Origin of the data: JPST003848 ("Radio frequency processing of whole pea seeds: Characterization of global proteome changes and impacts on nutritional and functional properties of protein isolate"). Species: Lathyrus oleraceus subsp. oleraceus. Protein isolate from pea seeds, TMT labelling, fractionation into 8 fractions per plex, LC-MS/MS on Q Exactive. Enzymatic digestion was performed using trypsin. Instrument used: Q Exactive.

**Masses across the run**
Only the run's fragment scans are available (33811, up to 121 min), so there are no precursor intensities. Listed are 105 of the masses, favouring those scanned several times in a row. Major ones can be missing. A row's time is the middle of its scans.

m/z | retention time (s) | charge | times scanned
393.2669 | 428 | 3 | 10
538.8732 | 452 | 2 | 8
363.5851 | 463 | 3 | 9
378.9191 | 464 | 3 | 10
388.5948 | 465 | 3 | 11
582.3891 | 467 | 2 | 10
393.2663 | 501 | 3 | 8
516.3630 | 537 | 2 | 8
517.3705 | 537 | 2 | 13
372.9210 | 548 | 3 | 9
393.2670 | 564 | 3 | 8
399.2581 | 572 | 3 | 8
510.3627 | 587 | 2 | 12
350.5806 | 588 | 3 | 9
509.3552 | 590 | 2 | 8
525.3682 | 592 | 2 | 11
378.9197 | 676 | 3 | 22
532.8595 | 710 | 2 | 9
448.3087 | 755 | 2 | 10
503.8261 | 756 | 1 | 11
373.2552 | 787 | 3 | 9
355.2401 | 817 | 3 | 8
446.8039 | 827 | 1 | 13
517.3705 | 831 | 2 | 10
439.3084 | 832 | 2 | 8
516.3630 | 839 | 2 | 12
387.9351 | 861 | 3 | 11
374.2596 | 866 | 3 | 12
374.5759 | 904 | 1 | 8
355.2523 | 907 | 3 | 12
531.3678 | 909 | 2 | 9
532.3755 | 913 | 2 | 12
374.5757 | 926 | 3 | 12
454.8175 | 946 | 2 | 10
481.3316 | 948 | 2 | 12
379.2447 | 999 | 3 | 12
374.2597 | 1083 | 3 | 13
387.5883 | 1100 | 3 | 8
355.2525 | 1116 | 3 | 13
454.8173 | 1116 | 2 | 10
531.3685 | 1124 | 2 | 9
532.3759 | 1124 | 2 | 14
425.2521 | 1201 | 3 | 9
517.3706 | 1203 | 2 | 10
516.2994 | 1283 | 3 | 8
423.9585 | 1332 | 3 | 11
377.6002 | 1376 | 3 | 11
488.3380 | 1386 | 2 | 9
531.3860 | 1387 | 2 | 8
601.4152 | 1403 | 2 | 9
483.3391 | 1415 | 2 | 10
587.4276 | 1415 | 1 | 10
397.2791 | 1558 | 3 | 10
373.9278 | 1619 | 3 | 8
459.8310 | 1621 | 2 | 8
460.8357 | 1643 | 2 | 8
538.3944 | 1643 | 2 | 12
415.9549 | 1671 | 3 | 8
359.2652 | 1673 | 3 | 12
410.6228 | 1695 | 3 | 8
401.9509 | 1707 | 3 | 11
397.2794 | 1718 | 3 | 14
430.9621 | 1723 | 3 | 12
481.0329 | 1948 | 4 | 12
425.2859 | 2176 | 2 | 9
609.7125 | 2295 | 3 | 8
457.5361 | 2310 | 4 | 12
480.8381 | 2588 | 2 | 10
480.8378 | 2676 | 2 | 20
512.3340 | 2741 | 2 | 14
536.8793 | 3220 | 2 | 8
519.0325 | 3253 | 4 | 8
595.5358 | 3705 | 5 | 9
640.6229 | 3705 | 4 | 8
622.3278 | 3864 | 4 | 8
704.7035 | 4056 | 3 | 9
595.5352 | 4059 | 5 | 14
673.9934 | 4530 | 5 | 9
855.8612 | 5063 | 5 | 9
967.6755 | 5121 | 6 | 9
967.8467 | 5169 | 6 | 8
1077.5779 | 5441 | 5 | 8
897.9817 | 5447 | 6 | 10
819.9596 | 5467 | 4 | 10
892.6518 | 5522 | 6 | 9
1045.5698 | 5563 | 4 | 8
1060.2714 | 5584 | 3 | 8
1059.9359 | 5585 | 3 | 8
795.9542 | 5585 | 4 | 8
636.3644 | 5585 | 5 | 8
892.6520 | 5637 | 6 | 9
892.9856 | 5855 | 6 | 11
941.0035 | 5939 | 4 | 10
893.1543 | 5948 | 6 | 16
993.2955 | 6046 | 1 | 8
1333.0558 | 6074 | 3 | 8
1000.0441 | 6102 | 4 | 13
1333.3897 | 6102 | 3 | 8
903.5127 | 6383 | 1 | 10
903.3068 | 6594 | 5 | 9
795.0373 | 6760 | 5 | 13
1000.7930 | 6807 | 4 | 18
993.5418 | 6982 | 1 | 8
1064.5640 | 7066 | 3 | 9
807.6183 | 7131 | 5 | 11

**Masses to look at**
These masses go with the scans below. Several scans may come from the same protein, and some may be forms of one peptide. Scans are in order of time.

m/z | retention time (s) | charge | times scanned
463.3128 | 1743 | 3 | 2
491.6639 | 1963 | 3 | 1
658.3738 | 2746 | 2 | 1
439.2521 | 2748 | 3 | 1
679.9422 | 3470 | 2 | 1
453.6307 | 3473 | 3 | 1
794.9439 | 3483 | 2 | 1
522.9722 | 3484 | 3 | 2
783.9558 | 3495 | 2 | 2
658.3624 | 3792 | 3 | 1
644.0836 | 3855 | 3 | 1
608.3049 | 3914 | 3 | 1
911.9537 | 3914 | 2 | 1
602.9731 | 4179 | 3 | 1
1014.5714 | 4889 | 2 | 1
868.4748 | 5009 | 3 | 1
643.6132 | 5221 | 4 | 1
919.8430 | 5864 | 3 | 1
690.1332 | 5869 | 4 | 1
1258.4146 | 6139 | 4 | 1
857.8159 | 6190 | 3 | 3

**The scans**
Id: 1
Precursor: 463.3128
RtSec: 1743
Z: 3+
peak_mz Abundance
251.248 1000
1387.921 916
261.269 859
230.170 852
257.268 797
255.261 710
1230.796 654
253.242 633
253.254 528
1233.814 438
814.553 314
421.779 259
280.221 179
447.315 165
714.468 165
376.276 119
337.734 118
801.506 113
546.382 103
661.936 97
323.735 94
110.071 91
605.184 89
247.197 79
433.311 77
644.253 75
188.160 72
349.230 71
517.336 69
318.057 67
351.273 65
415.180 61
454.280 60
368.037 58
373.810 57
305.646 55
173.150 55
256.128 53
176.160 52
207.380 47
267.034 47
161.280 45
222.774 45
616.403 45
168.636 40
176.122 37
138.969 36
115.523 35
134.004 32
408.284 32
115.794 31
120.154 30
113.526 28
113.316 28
Fragment assignments: 376.276 y1+, 447.315 y2+, 546.382 y3+, 714.468 y5+, 801.506 y6+, 337.734 b2++, 421.779 b4++, 349.230 y5-NH3++, 1387.921 prec+, 230.170 cleaved tag
Likeliest peptide: [+229.1629]-K[+229.1629]SPAVAK[+229.1629] (confidence 0.80)
Protein: Cytochrome P450 (KIW84_056831, A0A9D5AK59), if the peptide is right

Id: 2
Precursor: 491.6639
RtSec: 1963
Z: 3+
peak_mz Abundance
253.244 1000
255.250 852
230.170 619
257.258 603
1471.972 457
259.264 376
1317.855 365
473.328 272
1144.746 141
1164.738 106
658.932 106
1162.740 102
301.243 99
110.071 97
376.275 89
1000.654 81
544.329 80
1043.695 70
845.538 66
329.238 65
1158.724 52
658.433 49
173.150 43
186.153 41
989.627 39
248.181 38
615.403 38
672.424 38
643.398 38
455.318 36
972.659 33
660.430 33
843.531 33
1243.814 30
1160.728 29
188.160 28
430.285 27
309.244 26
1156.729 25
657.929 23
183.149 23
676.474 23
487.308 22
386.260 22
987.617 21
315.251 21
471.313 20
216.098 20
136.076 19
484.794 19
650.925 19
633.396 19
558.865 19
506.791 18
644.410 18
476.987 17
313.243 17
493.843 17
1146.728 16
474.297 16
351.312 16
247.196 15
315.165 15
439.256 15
Fragment assignments: 376.275 y1+, 473.328 y2+, 493.843 y5++, 1043.695 y6+, 1144.746 y7+, 329.238 b1+, 430.285 b2+, 487.308 b3+, 544.329 b4+, 643.398 b5+, 1000.654 b6+, 455.318 y2-H2O+, 301.243 a1+, 615.403 a5+, 972.659 a6+, 230.170 cleaved tag
Likeliest peptide: [+229.1629]-VTGGVK[+229.1629]PK[+229.1629] (confidence 0.90)
Protein: Glutathione reductase, cytosolic (Q43621)

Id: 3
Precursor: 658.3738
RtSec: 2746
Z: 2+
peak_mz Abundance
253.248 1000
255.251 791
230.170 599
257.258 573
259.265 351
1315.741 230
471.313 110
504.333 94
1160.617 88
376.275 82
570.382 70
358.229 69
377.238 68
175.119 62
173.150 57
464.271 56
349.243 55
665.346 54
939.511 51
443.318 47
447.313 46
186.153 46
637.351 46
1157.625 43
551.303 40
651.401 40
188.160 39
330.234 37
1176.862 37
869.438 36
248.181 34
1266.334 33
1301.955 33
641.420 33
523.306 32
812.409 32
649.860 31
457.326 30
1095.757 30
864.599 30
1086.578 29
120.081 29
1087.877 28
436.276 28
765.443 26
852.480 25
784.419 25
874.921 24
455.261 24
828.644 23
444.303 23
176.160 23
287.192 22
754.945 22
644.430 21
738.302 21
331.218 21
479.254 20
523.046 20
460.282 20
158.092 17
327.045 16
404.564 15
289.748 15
Fragment assignments: 376.275 y1+, 447.313 y2+, 504.333 y3+, 651.401 y4+, 765.443 y5+, 852.480 y6+, 939.511 y7+, 377.238 b1+, 464.271 b2+, 551.303 b3+, 665.346 b4+, 812.409 b5+, 869.438 b6+, 349.243 a1+, 436.276 a2+, 523.306 a3+, 637.351 a4+, 784.419 a5+, 649.860 prec-NH3++, 1315.741 prec+, 120.081 immonium F, 230.170 cleaved tag
Likeliest peptide: [+229.1629]-FSSNFGAK[+229.1629] (confidence 0.90)
Protein: Glutathione reductase, cytosolic (Q43621)

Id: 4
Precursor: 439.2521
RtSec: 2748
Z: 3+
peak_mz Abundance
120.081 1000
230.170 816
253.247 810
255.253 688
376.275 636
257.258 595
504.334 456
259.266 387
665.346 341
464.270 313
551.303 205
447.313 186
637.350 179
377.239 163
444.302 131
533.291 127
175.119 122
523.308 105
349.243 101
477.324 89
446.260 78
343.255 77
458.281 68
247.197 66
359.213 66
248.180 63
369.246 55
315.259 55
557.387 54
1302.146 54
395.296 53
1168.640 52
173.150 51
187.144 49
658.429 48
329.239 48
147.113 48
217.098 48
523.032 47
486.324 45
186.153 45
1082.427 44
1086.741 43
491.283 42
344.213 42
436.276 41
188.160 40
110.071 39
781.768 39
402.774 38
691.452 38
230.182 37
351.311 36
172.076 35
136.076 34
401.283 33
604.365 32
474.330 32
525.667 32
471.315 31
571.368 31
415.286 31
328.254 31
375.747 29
The same neutral mass as scan 3, in a different charge state and at about the same time. Recurring here: scan 3's b1+, b2+, b3+, b4+, y1+, y2+ and y3+.
Fragment assignments: 376.275 y1+, 447.313 y2+, 504.334 y3+, 377.239 b1+, 464.270 b2+, 551.303 b3+, 665.346 b4+, 486.324 y3-H2O+, 446.260 b2-H2O+, 533.291 b3-H2O+, 349.243 a1+, 436.276 a2+, 523.308 a3+, 637.350 a4+, 120.081 immonium F, 230.170 cleaved tag
Likeliest peptide: [+229.1629]-FSSNFGAK[+229.1629] (confidence 0.99)
Protein: Glutathione reductase, cytosolic (Q43621)

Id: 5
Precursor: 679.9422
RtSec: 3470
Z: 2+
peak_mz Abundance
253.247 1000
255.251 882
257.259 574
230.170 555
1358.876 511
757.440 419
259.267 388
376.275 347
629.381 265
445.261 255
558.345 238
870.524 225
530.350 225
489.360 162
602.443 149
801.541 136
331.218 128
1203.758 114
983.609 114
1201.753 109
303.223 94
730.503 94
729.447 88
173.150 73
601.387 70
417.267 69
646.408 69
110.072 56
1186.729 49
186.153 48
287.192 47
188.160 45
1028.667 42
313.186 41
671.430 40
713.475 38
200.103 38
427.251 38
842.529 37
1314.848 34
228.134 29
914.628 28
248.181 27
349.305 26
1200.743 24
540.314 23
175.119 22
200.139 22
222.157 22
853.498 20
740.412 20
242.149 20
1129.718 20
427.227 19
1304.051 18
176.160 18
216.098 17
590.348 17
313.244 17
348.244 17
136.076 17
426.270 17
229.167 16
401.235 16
Fragment assignments: 376.275 y1+, 489.360 y2+, 602.443 y3+, 730.503 y4+, 801.541 y5+, 914.628 y6+, 1028.667 y7+, 331.218 b1+, 445.261 b2+, 558.345 b3+, 629.381 b4+, 757.440 b5+, 870.524 b6+, 983.609 b7+, 713.475 y4-NH3+, 427.251 b2-H2O+, 740.412 b5-NH3+, 853.498 b6-NH3+, 303.223 a1+, 417.267 a2+, 530.350 a3+, 601.387 a4+, 729.447 a5+, 842.529 a6+, 671.430 prec-NH3++, 1358.876 prec+, 313.186 int(LAQ), 426.270 int(LAQL), 427.227 int(NLAQ), 230.170 cleaved tag
Likeliest peptide: [+229.1629]-TNLAQLIK[+229.1629] (confidence 0.99)
Protein: Glutathione reductase, cytosolic (Q43621)

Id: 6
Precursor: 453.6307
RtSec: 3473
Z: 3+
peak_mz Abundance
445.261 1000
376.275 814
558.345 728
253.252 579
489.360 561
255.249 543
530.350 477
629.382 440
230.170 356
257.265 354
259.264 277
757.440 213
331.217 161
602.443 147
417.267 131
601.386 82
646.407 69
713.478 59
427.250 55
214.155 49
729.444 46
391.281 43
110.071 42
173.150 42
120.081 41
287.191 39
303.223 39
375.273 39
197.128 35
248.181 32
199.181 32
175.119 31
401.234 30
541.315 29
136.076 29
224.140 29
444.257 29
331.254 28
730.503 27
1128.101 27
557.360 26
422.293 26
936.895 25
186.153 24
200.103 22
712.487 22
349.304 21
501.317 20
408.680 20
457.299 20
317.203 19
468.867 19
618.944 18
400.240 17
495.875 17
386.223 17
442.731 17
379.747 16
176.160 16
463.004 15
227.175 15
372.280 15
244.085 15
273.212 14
The same neutral mass as scan 5, in a different charge state and at about the same time. The peaks in common include that scan's b2+, b3+, b4+, b5+, y1+, y2+, y3+ and y4+.
Fragment assignments: 376.275 y1+, 489.360 y2+, 602.443 y3+, 730.503 y4+, 331.217 b1+, 445.261 b2+, 558.345 b3+, 629.382 b4+, 757.440 b5+, 712.487 y4-H2O+, 713.478 y4-NH3+, 427.250 b2-H2O+, 541.315 b3-NH3+, 303.223 a1+, 417.267 a2+, 530.350 a3+, 601.386 a4+, 729.444 a5+, 199.181 int(LI-CO), 200.103 int(AQ), 227.175 int(LI), 230.170 cleaved tag
Likeliest peptide: [+229.1629]-TNLAQLIK[+229.1629] (confidence 0.99)
Protein: Glutathione reductase, cytosolic (Q43621)

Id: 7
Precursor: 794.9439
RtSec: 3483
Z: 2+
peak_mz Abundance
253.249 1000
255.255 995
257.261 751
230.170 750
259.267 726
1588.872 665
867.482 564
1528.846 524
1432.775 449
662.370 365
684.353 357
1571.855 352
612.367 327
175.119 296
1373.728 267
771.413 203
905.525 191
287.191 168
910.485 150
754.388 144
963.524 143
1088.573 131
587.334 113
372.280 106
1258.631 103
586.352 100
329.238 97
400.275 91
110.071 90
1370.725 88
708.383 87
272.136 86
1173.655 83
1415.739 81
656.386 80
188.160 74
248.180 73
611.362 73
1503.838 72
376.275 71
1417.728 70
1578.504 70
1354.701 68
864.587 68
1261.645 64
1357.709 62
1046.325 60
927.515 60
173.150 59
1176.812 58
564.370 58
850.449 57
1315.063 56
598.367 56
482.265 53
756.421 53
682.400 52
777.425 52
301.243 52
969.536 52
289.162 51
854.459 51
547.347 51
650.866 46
Fragment assignments: 175.119 y1+, 289.162 y2+, 598.367 y5+, 905.525 y8+, 287.191 b1+, 400.275 b2+, 547.347 b3+, 684.353 b4+, 854.459 b6+, 1088.573 b8+, 650.866 b10++, 272.136 y2-NH3+, 372.280 a2+, 1588.872 prec+, 110.071 immonium H, 230.170 cleaved tag
Likeliest peptide: [+229.1629]-GLFDLGHPLVNR and a sodium ion in place of a proton (+21.982 Da), position not fixed by the fragments (confidence 0.40)
Protein: Outer envelope pore protein 16-2, chloroplastic (KIW84_014402, A0A9D5GZ63), if the peptide is right

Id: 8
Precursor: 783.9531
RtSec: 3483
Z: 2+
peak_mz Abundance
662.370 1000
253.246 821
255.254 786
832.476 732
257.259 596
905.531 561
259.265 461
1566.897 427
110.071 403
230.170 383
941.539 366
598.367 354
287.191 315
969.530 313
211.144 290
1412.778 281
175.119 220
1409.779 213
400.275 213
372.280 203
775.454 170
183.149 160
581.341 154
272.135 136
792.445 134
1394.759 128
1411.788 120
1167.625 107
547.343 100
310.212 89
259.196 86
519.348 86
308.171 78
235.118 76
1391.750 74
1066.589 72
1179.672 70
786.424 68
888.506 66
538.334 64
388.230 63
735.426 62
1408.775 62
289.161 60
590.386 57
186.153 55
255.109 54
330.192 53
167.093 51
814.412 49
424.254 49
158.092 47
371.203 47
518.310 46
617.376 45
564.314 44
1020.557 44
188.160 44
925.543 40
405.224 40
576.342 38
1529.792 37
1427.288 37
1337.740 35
Fragment assignments: 175.119 y1+, 289.161 y2+, 388.230 y3+, 598.367 y5+, 735.426 y6+, 792.445 y7+, 905.531 y8+, 1020.557 y9+, 1167.625 y10+, 287.191 b1+, 400.275 b2+, 547.343 b3+, 662.370 b4+, 775.454 b5+, 832.476 b6+, 969.530 b7+, 1066.589 b8+, 1179.672 b9+, 158.092 y1-NH3+, 272.135 y2-NH3+, 371.203 y3-NH3+, 581.341 y5-NH3+, 888.506 y8-NH3+, 259.196 a1+, 372.280 a2+, 519.348 a3+, 941.539 a7+, 1566.897 prec+, 183.149 int(PL-CO), 211.144 int(PL), 235.118 int(HP), 308.171 int(LGH), 310.212 int(PLV), 405.224 int(LGHP), 424.254 int(PLVN), 110.071 immonium H, 230.170 cleaved tag
Likeliest peptide: [+229.1629]-GLFDLGHPLVNR (confidence 0.99)
Protein: Outer envelope pore protein 16-2, chloroplastic (KIW84_014402, A0A9D5GZ63)

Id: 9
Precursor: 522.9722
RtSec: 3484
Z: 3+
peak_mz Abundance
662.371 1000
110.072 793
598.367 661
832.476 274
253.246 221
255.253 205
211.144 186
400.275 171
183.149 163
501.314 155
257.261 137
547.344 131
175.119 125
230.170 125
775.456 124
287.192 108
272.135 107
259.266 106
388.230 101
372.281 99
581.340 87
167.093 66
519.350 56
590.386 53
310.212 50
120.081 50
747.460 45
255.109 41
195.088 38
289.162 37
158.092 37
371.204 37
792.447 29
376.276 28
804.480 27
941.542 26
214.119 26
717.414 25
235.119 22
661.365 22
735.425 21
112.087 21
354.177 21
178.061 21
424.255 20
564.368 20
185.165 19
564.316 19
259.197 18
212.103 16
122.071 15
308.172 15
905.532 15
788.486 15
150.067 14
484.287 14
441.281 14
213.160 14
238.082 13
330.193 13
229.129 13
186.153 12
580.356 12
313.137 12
Same neutral mass as scan 8, at another charge and at about the same time. The peaks in common include scan 8's b6+, y1+, y2+, y3+, y5+, y6+, y7+ and y8+.
Fragment assignments: 175.119 y1+, 289.162 y2+, 388.230 y3+, 501.314 y4+, 598.367 y5+, 735.425 y6+, 792.447 y7+, 905.532 y8+, 287.192 b1+, 400.275 b2+, 547.344 b3+, 662.371 b4+, 775.456 b5+, 832.476 b6+, 158.092 y1-NH3+, 272.135 y2-NH3+, 371.204 y3-NH3+, 484.287 y4-NH3+, 581.340 y5-NH3+, 259.197 a1+, 372.281 a2+, 519.350 a3+, 747.460 a5+, 804.480 a6+, 167.093 int(GH-CO), 183.149 int(PL-CO), 185.165 int(LV-CO), 195.088 int(GH), 211.144 int(PL), 213.160 int(LV), 214.119 int(VN), 235.119 int(HP), 308.172 int(LGH), 310.212 int(PLV), 424.255 int(PLVN), 110.072 immonium H, 112.087 immonium R-NH3, 120.081 immonium F, 230.170 cleaved tag
Likeliest peptide: [+229.1629]-GLFDLGHPLVNR (confidence 0.99)
Protein: Outer envelope pore protein 16-2, chloroplastic (KIW84_014402, A0A9D5GZ63)

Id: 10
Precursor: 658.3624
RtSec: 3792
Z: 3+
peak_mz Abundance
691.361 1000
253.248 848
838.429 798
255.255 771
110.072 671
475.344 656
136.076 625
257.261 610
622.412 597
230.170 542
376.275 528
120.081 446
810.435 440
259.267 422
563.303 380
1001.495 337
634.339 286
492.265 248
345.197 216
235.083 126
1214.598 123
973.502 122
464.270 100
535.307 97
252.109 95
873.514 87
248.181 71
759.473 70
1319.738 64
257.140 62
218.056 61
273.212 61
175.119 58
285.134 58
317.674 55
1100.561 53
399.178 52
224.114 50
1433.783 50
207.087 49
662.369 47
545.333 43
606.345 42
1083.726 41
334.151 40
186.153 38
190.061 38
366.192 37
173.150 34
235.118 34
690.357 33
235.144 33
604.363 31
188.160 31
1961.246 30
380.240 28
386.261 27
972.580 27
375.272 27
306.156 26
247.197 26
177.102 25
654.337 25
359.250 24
Fragment assignments: 376.275 y1+, 475.344 y2+, 622.412 y3+, 759.473 y4+, 380.240 y4++, 873.514 y5+, 972.580 y6+, 345.197 b1+, 492.265 b2+, 563.303 b3+, 634.339 b4+, 691.361 b5+, 838.429 b6+, 1001.495 b7+, 1100.561 b8+, 1214.598 b9+, 359.250 y1-NH3+, 464.270 a2+, 535.307 a3+, 606.345 a4+, 810.435 a6+, 973.502 a7+, 224.114 int(NH-CO), 252.109 int(NH), 257.140 int(HF-CO), 285.134 int(HF), 399.178 int(NHF), 110.072 immonium H, 120.081 immonium F, 136.076 immonium Y, 230.170 cleaved tag
Likeliest peptide: [+229.1629]-DFAAGFYVNHFVK[+229.1629] (confidence 0.99)
Protein: 3-hydroxyisobutyrate dehydrogenase-like 1, mitochondrial (KIW84_070474, A0A9D4VGU5)

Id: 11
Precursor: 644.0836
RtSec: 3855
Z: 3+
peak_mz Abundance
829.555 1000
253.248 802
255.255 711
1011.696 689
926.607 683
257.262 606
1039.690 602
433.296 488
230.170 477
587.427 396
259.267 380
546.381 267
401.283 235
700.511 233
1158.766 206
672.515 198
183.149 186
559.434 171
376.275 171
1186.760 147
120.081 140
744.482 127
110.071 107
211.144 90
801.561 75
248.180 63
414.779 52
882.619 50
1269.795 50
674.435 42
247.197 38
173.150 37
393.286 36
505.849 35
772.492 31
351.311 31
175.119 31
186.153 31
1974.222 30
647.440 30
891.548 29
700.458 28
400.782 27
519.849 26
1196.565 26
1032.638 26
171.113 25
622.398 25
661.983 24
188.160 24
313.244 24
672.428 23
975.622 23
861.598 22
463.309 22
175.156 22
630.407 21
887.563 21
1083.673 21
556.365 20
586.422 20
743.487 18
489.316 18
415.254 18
Fragment assignments: 376.275 y1+, 433.296 y2+, 546.381 y3+, 744.482 y5+, 891.548 y6+, 587.427 b1+, 700.511 b2+, 829.555 b3+, 926.607 b4+, 1039.690 b5+, 1186.760 b6+, 1083.673 y8-H2O+, 1269.795 b7-H2O+, 559.434 a1+, 672.515 a2+, 801.561 a3+, 1011.696 a5+, 1158.766 a6+, 171.113 int(LG), 183.149 int(PL-CO), 211.144 int(PL), 120.081 immonium F, 230.170 cleaved tag
Likeliest peptide: [+229.1629]-K[+229.1629]LEPLFTPLGK[+229.1629] (confidence 0.99)
Protein: 3-hydroxyisobutyrate dehydrogenase-like 1, mitochondrial (KIW84_070474, A0A9D4VGU5)

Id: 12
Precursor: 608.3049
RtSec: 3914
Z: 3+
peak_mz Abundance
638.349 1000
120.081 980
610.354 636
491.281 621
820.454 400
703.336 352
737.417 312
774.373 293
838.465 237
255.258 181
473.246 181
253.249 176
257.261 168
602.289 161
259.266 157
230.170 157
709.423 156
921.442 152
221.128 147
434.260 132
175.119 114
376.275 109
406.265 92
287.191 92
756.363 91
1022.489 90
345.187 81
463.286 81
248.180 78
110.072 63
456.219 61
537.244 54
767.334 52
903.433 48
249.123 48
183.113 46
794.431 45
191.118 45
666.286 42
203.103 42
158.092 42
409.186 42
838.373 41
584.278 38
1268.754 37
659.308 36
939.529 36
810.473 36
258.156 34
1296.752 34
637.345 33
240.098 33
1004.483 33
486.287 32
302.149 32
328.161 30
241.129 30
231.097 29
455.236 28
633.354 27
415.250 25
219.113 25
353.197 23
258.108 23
Fragment assignments: 175.119 y1+, 409.186 y3+, 537.244 y4+, 666.286 y5+, 767.334 y6+, 838.373 y7+, 287.191 b1+, 434.260 b2+, 491.281 b3+, 638.349 b4+, 737.417 b5+, 838.465 b6+, 158.092 y1-NH3+, 258.156 y2-CH4SO+, 345.187 y3-CH4SO+, 473.246 y4-CH4SO+, 602.289 y5-CH4SO+, 703.336 y6-CH4SO+, 774.373 y7-CH4SO+, 921.442 y8-CH4SO+, 1022.489 y9-CH4SO+, 584.278 y10-H2O++, 820.454 b6-H2O+, 406.265 a2+, 463.286 a3+, 610.354 a4+, 709.423 a5+, 810.473 a6+, 191.118 int(FA-CO), 203.103 int(TE-CO), 219.113 int(FA), 221.128 int(TF-CO), 231.097 int(TE), 240.098 int(EQ-H2O), 249.123 int(TF), 258.108 int(EQ), 120.081 immonium F, 230.170 cleaved tag
Likeliest peptide: [+229.1629]-GFGFVTFATEQSM[+15.9949]R (confidence 0.99)
Protein: RRM domain-containing protein (KIW84_074274, A0A9D5A092)

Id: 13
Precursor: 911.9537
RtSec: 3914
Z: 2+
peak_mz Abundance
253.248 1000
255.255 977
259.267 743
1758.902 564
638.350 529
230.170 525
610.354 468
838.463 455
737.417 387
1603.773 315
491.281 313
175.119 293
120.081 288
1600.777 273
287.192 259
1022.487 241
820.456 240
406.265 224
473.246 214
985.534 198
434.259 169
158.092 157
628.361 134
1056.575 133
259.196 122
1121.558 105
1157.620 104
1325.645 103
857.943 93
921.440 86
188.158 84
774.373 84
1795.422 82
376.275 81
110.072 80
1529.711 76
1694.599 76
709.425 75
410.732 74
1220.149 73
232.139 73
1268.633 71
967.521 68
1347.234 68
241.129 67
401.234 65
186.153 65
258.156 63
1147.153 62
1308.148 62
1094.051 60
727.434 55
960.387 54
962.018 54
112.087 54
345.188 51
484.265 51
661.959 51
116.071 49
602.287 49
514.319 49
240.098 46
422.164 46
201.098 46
Same neutral mass as scan 12, in a different charge state and at about the same time. Recurring here: scan 12's b1+, b2+, b3+, b4+, b5+, b6+ and y1+.
Fragment assignments: 175.119 y1+, 287.192 b1+, 434.259 b2+, 491.281 b3+, 638.350 b4+, 737.417 b5+, 838.463 b6+, 985.534 b7+, 1056.575 b8+, 1157.620 b9+, 158.092 y1-NH3+, 258.156 y2-CH4SO+, 345.188 y3-CH4SO+, 473.246 y4-CH4SO+, 602.287 y5-CH4SO+, 774.373 y7-CH4SO+, 921.440 y8-CH4SO+, 1022.487 y9-CH4SO+, 1121.558 y10-CH4SO+, 1268.633 y11-CH4SO+, 1325.645 y12-CH4SO+, 820.456 b6-H2O+, 967.521 b7-H2O+, 259.196 a1+, 406.265 a2+, 610.354 a4+, 709.425 a5+, 112.087 immonium R-NH3, 120.081 immonium F, 230.170 cleaved tag
Likeliest peptide: [+229.1629]-GFGFVTFATEQSM[+15.9949]R (confidence 0.99)
Protein: RRM domain-containing protein (KIW84_074274, A0A9D5A092)

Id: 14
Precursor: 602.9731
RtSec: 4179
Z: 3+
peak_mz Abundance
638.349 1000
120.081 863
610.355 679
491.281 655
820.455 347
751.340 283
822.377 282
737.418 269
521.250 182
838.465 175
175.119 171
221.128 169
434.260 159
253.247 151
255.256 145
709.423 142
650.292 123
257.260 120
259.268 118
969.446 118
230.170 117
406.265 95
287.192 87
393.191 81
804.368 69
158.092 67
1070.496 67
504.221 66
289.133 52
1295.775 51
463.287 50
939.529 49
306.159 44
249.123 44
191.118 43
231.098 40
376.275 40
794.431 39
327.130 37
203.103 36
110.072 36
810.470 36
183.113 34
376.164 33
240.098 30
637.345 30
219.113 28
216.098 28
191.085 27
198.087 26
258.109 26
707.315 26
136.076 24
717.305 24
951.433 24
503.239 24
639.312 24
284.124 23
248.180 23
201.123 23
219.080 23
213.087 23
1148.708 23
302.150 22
Against scan 13, the neutral mass is about 16.00 Da lighter. The peaks in common include that scan's b1+, b2+, b3+, b4+, b5+, b6+ and y1+.
Fragment assignments: 175.119 y1+, 306.159 y2+, 393.191 y3+, 521.250 y4+, 650.292 y5+, 751.340 y6+, 822.377 y7+, 969.446 y8+, 1070.496 y9+, 287.192 b1+, 434.260 b2+, 491.281 b3+, 638.349 b4+, 737.418 b5+, 838.465 b6+, 158.092 y1-NH3+, 289.133 y2-NH3+, 376.164 y3-NH3+, 503.239 y4-H2O+, 504.221 y4-NH3+, 804.368 y7-H2O+, 951.433 y8-H2O+, 820.455 b6-H2O+, 406.265 a2+, 463.287 a3+, 610.355 a4+, 709.423 a5+, 810.470 a6+, 183.113 int(VT-H2O), 191.085 int(SM-CO), 191.118 int(FA-CO), 198.087 int(QS-H2O), 201.123 int(VT), 203.103 int(TE-CO), 213.087 int(TE-H2O), 216.098 int(QS), 219.080 int(SM), 219.113 int(FA), 221.128 int(TF-CO), 231.098 int(TE), 240.098 int(EQ-H2O), 249.123 int(TF), 258.109 int(EQ), 120.081 immonium F, 230.170 cleaved tag
Likeliest peptide: [+229.1629]-GFGFVTFATEQSMR (confidence 0.99)
Protein: RRM domain-containing protein (KIW84_074274, A0A9D5A092)

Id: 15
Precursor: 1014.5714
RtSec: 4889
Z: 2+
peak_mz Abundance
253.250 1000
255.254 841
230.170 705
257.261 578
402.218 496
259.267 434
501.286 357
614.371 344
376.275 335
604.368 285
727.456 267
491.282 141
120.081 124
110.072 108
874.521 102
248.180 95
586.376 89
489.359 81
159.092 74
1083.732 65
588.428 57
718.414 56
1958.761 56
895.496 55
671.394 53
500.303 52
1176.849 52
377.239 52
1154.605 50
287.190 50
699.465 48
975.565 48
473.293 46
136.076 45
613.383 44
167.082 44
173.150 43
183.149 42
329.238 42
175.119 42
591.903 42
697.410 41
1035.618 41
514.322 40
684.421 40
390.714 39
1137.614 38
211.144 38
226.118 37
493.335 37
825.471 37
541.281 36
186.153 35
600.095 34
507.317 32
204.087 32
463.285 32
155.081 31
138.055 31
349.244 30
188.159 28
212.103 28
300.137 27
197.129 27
Fragment assignments: 376.275 y1+, 507.317 y2+, 604.368 y3+, 718.414 y4+, 1154.605 y8+, 287.190 b1+, 402.218 b2+, 501.286 b3+, 614.371 b4+, 727.456 b5+, 874.521 b6+, 975.565 b7+, 473.293 a3+, 586.376 a4+, 120.081 immonium F, 230.170 cleaved tag
Likeliest peptide: [+229.1629]-GDVLIFTSTFNPMK[+229.1629] (confidence 0.99)
Protein: Glutathione reductase, cytosolic (Q43621)

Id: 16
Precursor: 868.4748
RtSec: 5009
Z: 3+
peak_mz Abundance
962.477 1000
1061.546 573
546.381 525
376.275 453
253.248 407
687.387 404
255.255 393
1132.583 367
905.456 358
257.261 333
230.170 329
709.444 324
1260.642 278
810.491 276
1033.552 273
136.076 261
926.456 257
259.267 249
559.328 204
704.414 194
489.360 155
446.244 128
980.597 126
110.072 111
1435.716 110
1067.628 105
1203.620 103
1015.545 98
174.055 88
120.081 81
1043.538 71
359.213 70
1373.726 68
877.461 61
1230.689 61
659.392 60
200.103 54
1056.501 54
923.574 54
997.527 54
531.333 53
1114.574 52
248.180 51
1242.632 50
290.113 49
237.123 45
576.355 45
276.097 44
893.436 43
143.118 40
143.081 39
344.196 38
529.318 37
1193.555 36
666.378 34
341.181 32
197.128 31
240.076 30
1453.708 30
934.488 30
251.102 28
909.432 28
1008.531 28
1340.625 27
Fragment assignments: 376.275 y1+, 489.360 y2+, 546.381 y3+, 709.444 y4+, 810.491 y5+, 923.574 y6+, 980.597 y7+, 1067.628 y8+, 1230.689 y9+, 359.213 b1+, 446.244 b2+, 559.328 b3+, 687.387 b4+, 905.456 b5+, 962.477 b6+, 1061.546 b7+, 1132.583 b8+, 1203.620 b9+, 1260.642 b10+, 1373.726 b11+, 1043.538 b7-H2O+, 1114.574 b8-H2O+, 1242.632 b10-H2O+, 531.333 a3+, 659.392 a4+, 877.461 a5+, 934.488 a6+, 1033.552 a7+, 143.081 int(AA), 200.103 int(AAG), 251.102 int(YS), 276.097 int(W[+31.9898]G), 136.076 immonium Y, 230.170 cleaved tag
Likeliest peptide: [+229.1629]-ESLQW[+31.9898]GVAAGLYSGLTYGLK[+229.1629] (confidence 0.90)
Protein: Outer envelope pore protein 16-2, chloroplastic (KIW84_014402, A0A9D5GZ63)

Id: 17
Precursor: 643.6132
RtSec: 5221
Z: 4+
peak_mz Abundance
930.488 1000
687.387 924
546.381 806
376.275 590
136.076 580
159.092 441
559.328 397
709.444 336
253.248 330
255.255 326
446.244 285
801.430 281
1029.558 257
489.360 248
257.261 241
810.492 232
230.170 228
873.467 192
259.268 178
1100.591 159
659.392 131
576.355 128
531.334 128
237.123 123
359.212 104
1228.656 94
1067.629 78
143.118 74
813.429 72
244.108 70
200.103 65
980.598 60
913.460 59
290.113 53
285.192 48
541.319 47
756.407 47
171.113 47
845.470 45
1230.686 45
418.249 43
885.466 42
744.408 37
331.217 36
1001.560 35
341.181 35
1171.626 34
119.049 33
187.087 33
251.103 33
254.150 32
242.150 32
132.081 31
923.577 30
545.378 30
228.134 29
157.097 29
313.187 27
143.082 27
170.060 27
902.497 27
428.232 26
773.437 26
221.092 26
Compared with scan 16, this peptide measures about 31.98 Da lighter. Recurring here: that scan's y2+, y3+, y4+, y5+, y6+, y7+, y8+ and y9+. Shifted by that mass: that scan's b5+ to 873.467, b6+ to 930.488, b7+ to 1029.558, b8+ to 1100.591, b9+ to 1171.626.
Fragment assignments: 376.275 y1+, 489.360 y2+, 546.381 y3+, 709.444 y4+, 810.492 y5+, 923.577 y6+, 980.598 y7+, 1067.629 y8+, 1230.686 y9+, 359.212 b1+, 446.244 b2+, 559.328 b3+, 687.387 b4+, 873.467 b5+, 930.488 b6+, 1029.558 b7+, 1100.591 b8+, 1171.626 b9+, 1228.656 b10+, 428.232 b2-H2O+, 541.319 b3-H2O+, 913.460 b6-NH3+, 331.217 a1+, 418.249 a2+, 531.334 a3+, 659.392 a4+, 845.470 a5+, 902.497 a6+, 1001.560 a7+, 143.082 int(AA), 143.118 int(VA-CO), 157.097 int(GV), 171.113 int(VA), 200.103 int(AAG), 221.092 int(YG), 228.134 int(GVA), 242.150 int(LQ), 244.108 int(WG), 251.103 int(YS), 313.187 int(AAGL), 136.076 immonium Y, 159.092 immonium W, 230.170 cleaved tag
Likeliest peptide: [+229.1629]-ESLQWGVAAGLYSGLTYGLK[+229.1629] (confidence 0.99)
Protein: Outer envelope pore protein 16-2, chloroplastic (KIW84_014402, A0A9D5GZ63)

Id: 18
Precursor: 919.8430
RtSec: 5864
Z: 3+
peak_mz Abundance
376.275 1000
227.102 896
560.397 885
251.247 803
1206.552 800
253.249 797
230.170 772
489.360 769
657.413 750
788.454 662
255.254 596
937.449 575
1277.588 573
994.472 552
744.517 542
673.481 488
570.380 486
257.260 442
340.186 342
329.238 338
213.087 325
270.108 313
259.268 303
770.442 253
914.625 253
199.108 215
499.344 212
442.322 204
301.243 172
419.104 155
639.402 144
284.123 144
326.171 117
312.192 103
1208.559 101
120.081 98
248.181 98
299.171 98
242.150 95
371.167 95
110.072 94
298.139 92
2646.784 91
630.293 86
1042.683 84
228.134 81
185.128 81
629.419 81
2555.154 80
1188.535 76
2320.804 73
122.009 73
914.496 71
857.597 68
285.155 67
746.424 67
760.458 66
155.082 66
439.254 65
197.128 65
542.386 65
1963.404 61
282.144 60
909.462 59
Fragment assignments: 376.275 y1+, 489.360 y2+, 560.397 y3+, 673.481 y4+, 744.517 y5+, 857.597 y6+, 914.625 y7+, 1042.683 y8+, 329.238 b1+, 442.322 b2+, 499.344 b3+, 570.380 b4+, 657.413 b5+, 788.454 b6+, 937.449 b7+, 994.472 b8+, 1206.552 b10+, 1277.588 b11+, 542.386 y3-H2O+, 639.402 b5-H2O+, 770.442 b6-H2O+, 1188.535 b10-H2O+, 301.243 a1+, 629.419 a5+, 760.458 a6+, 909.462 a7+, 155.082 int(GP), 185.128 int(IA), 199.108 int(PE-CO), 213.087 int(PD), 227.102 int(PE), 228.134 int(VQ), 242.150 int(LGA), 270.108 int(GPD), 284.123 int(PDA), 285.155 int(VQG), 298.139 int(APE), 299.171 int(QGI), 340.186 int(PEI), 419.104 int(C[+45.9877]GPD), 439.254 int(PEIV), 230.170 cleaved tag
Likeliest peptide: [+229.1629]-VLGASMC[+45.9877]GPDAPEIVQGIAIAIK[+229.1629] (confidence 0.90)
Protein: Glutathione reductase, cytosolic (Q43621)

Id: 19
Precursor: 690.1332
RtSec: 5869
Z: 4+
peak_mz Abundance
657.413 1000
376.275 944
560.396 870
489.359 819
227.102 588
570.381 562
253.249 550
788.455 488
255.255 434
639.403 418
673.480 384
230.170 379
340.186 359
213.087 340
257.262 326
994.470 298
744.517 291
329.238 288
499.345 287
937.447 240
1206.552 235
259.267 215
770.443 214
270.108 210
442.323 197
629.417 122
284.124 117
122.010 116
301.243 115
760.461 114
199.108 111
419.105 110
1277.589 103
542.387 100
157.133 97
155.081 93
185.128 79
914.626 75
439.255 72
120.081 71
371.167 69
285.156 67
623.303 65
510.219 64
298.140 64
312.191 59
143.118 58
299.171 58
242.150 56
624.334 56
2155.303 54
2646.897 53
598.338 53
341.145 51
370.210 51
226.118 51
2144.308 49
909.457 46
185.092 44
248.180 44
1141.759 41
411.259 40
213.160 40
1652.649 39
The same neutral mass as scan 18, in a different charge state and at about the same time. Shared peaks include that scan's b10+, b11+, y1+, y2+, y3+, y4+, y5+ and y7+.
Fragment assignments: 376.275 y1+, 489.359 y2+, 560.396 y3+, 673.480 y4+, 744.517 y5+, 914.626 y7+, 1141.759 y9+, 329.238 b1+, 442.323 b2+, 499.345 b3+, 570.381 b4+, 657.413 b5+, 788.455 b6+, 937.447 b7+, 994.470 b8+, 1206.552 b10+, 1277.589 b11+, 542.387 y3-H2O+, 639.403 b5-H2O+, 770.443 b6-H2O+, 301.243 a1+, 629.417 a5+, 760.461 a6+, 909.457 a7+, 155.081 int(GP), 157.133 int(IA-CO), 185.092 int(PD-CO), 185.128 int(IA), 199.108 int(PE-CO), 213.087 int(PD), 213.160 int(IV), 227.102 int(PE), 242.150 int(LGA), 270.108 int(GPD), 284.124 int(PDA), 285.156 int(VQG), 298.140 int(APE), 299.171 int(QGI), 340.186 int(PEI), 341.145 int(GPDA), 370.210 int(QGIA), 419.105 int(C[+45.9877]GPD), 439.255 int(PEIV), 510.219 int(PDAPE), 623.303 int(PDAPEI), 624.334 int(PEIVQG), 230.170 cleaved tag
Likeliest peptide: [+229.1629]-VLGASMC[+45.9877]GPDAPEIVQGIAIAIK[+229.1629] (confidence 0.90)
Protein: Glutathione reductase, cytosolic (Q43621)

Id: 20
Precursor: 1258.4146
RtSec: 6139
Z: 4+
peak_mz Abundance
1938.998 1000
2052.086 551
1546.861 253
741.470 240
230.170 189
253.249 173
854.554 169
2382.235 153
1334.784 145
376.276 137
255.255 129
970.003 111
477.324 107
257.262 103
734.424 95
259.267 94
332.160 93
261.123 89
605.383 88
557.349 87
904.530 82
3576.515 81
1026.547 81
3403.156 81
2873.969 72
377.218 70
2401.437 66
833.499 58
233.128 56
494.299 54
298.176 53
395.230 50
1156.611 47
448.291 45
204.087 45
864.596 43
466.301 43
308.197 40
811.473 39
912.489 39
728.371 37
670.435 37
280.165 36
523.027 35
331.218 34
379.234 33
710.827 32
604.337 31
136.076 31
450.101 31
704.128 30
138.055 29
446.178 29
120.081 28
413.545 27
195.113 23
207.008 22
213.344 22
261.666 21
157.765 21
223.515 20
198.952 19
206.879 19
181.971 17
Fragment assignments: 376.276 y1+, 477.324 y2+, 605.383 y3+, 734.424 y4+, 833.499 y5+, 904.530 y6+, 331.218 b1+, 1334.784 b9+, 1546.861 b11+, 912.489 b13++, 1938.998 b14+, 970.003 b14++, 2052.086 b15+, 1026.547 b15++, 1156.611 b17++, 195.113 int(PP), 233.128 int(PY-CO), 261.123 int(PY), 280.165 int(PLS-H2O), 298.176 int(PLS), 308.197 int(IPP), 332.160 int(PYA), 395.230 int(PPLS), 494.299 int(PPLSV), 120.081 immonium F, 136.076 immonium Y, 230.170 cleaved tag
Likeliest peptide: [+229.1629]-TVFGGQASK[+229.1629]PDYNDIPYAVFC[+45.9877]IPPLSVVGLSEEQAVEQTK[+229.1629] (confidence 0.90)
Protein: Glutathione reductase, cytosolic (Q43621)

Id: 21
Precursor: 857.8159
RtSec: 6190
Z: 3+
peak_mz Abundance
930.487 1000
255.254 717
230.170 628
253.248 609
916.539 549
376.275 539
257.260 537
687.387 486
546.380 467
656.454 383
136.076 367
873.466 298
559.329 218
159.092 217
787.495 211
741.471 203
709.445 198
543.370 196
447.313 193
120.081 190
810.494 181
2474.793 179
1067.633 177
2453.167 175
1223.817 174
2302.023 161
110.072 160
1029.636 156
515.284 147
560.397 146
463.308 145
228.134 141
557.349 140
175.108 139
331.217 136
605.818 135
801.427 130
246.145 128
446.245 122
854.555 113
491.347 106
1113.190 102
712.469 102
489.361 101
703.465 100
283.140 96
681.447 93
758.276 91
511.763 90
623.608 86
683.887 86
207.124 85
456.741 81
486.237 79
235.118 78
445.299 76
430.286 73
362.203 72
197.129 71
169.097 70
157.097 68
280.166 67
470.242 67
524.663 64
Same neutral mass as scan 17, at another charge, but 16 min later. The peaks in common include scan 17's b5+, b6+, y1+, y2+, y3+, y4+, y5+ and y8+.
Fragment assignments: 376.275 y1+, 489.361 y2+, 546.380 y3+, 709.445 y4+, 810.494 y5+, 1067.633 y8+, 446.245 b2+, 559.329 b3+, 687.387 b4+, 873.466 b5+, 930.487 b6+, 331.217 a1+, 228.134 int(GVA), 136.076 immonium Y, 159.092 immonium W, 230.170 cleaved tag
Likeliest peptide: [+229.1629]-ESLQWGVAAGLYSGLTYGLK[+229.1629] (confidence 0.99)
Protein: Outer envelope pore protein 16-2, chloroplastic (KIW84_014402, A0A9D5GZ63)

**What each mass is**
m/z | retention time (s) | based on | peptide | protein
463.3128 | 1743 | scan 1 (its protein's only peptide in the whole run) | [+229.1629]-K[+229.1629]SPAVAK[+229.1629] (uncertain) | Cytochrome P450 (A0A9D5AK59), if the peptide is right (rests on one peptide)
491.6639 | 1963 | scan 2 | [+229.1629]-VTGGVK[+229.1629]PK[+229.1629] | Glutathione reductase, cytosolic (Q43621)
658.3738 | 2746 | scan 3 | [+229.1629]-FSSNFGAK[+229.1629] | Glutathione reductase, cytosolic (Q43621)
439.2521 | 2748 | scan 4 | [+229.1629]-FSSNFGAK[+229.1629] | Glutathione reductase, cytosolic (Q43621)
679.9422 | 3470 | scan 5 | [+229.1629]-TNLAQLIK[+229.1629] | Glutathione reductase, cytosolic (Q43621)
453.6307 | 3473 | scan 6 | [+229.1629]-TNLAQLIK[+229.1629] | Glutathione reductase, cytosolic (Q43621)
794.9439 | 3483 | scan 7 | [+229.1629]-GLFDLGHPLVNR plus a sodium ion in place of a proton (+21.982 Da), site not determined (only a guess) | Outer envelope pore protein 16-2, chloroplastic (A0A9D5GZ63), if the peptide is right
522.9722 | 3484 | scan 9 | [+229.1629]-GLFDLGHPLVNR | Outer envelope pore protein 16-2, chloroplastic (A0A9D5GZ63)
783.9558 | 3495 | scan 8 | [+229.1629]-GLFDLGHPLVNR | Outer envelope pore protein 16-2, chloroplastic (A0A9D5GZ63)
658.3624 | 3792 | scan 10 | [+229.1629]-DFAAGFYVNHFVK[+229.1629] | 3-hydroxyisobutyrate dehydrogenase-like 1, mitochondrial (A0A9D4VGU5)
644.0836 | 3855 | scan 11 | [+229.1629]-K[+229.1629]LEPLFTPLGK[+229.1629] | 3-hydroxyisobutyrate dehydrogenase-like 1, mitochondrial (A0A9D4VGU5)
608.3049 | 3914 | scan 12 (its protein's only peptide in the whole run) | [+229.1629]-GFGFVTFATEQSM[+15.9949]R | RRM domain-containing protein (A0A9D5A092) (rests on one peptide)
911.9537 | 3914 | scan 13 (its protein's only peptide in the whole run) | [+229.1629]-GFGFVTFATEQSM[+15.9949]R | RRM domain-containing protein (A0A9D5A092) (rests on one peptide)
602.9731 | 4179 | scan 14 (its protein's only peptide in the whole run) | [+229.1629]-GFGFVTFATEQSMR | RRM domain-containing protein (A0A9D5A092) (rests on one peptide)
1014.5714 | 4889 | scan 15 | [+229.1629]-GDVLIFTSTFNPMK[+229.1629] | Glutathione reductase, cytosolic (Q43621)
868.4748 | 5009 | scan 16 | [+229.1629]-ESLQW[+31.9898]GVAAGLYSGLTYGLK[+229.1629] | Outer envelope pore protein 16-2, chloroplastic (A0A9D5GZ63)
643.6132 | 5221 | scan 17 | [+229.1629]-ESLQWGVAAGLYSGLTYGLK[+229.1629] | Outer envelope pore protein 16-2, chloroplastic (A0A9D5GZ63)
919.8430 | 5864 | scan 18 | [+229.1629]-VLGASMC[+45.9877]GPDAPEIVQGIAIAIK[+229.1629] | Glutathione reductase, cytosolic (Q43621)
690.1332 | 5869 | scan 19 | [+229.1629]-VLGASMC[+45.9877]GPDAPEIVQGIAIAIK[+229.1629] | Glutathione reductase, cytosolic (Q43621)
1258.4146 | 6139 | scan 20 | [+229.1629]-TVFGGQASK[+229.1629]PDYNDIPYAVFC[+45.9877]IPPLSVVGLSEEQAVEQTK[+229.1629] | Glutathione reductase, cytosolic (Q43621)
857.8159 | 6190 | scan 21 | [+229.1629]-ESLQWGVAAGLYSGLTYGLK[+229.1629] | Outer envelope pore protein 16-2, chloroplastic (A0A9D5GZ63)

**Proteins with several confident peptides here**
- Scans 2, 3, 4, 5, 6, 15, 18, 19 and 20: 6 peptides of Glutathione reductase, cytosolic (Q43621). These scans cover residues 42-49, 264-271, 358-411, 434-456 and 488-495 of its 498 residues.
- Scans 8, 9, 16, 17 and 21: 2 peptides of Outer envelope pore protein 16-2, chloroplastic (KIW84_014402, A0A9D5GZ63). These scans cover residues 48-59 and 131-150 of its 205 residues. Scan 7 may belong here too.
- Scans 10 and 11: 2 peptides of 3-hydroxyisobutyrate dehydrogenase-like 1, mitochondrial (KIW84_070474, A0A9D4VGU5). These scans cover residues 184-194 and 264-276 of its 334 residues.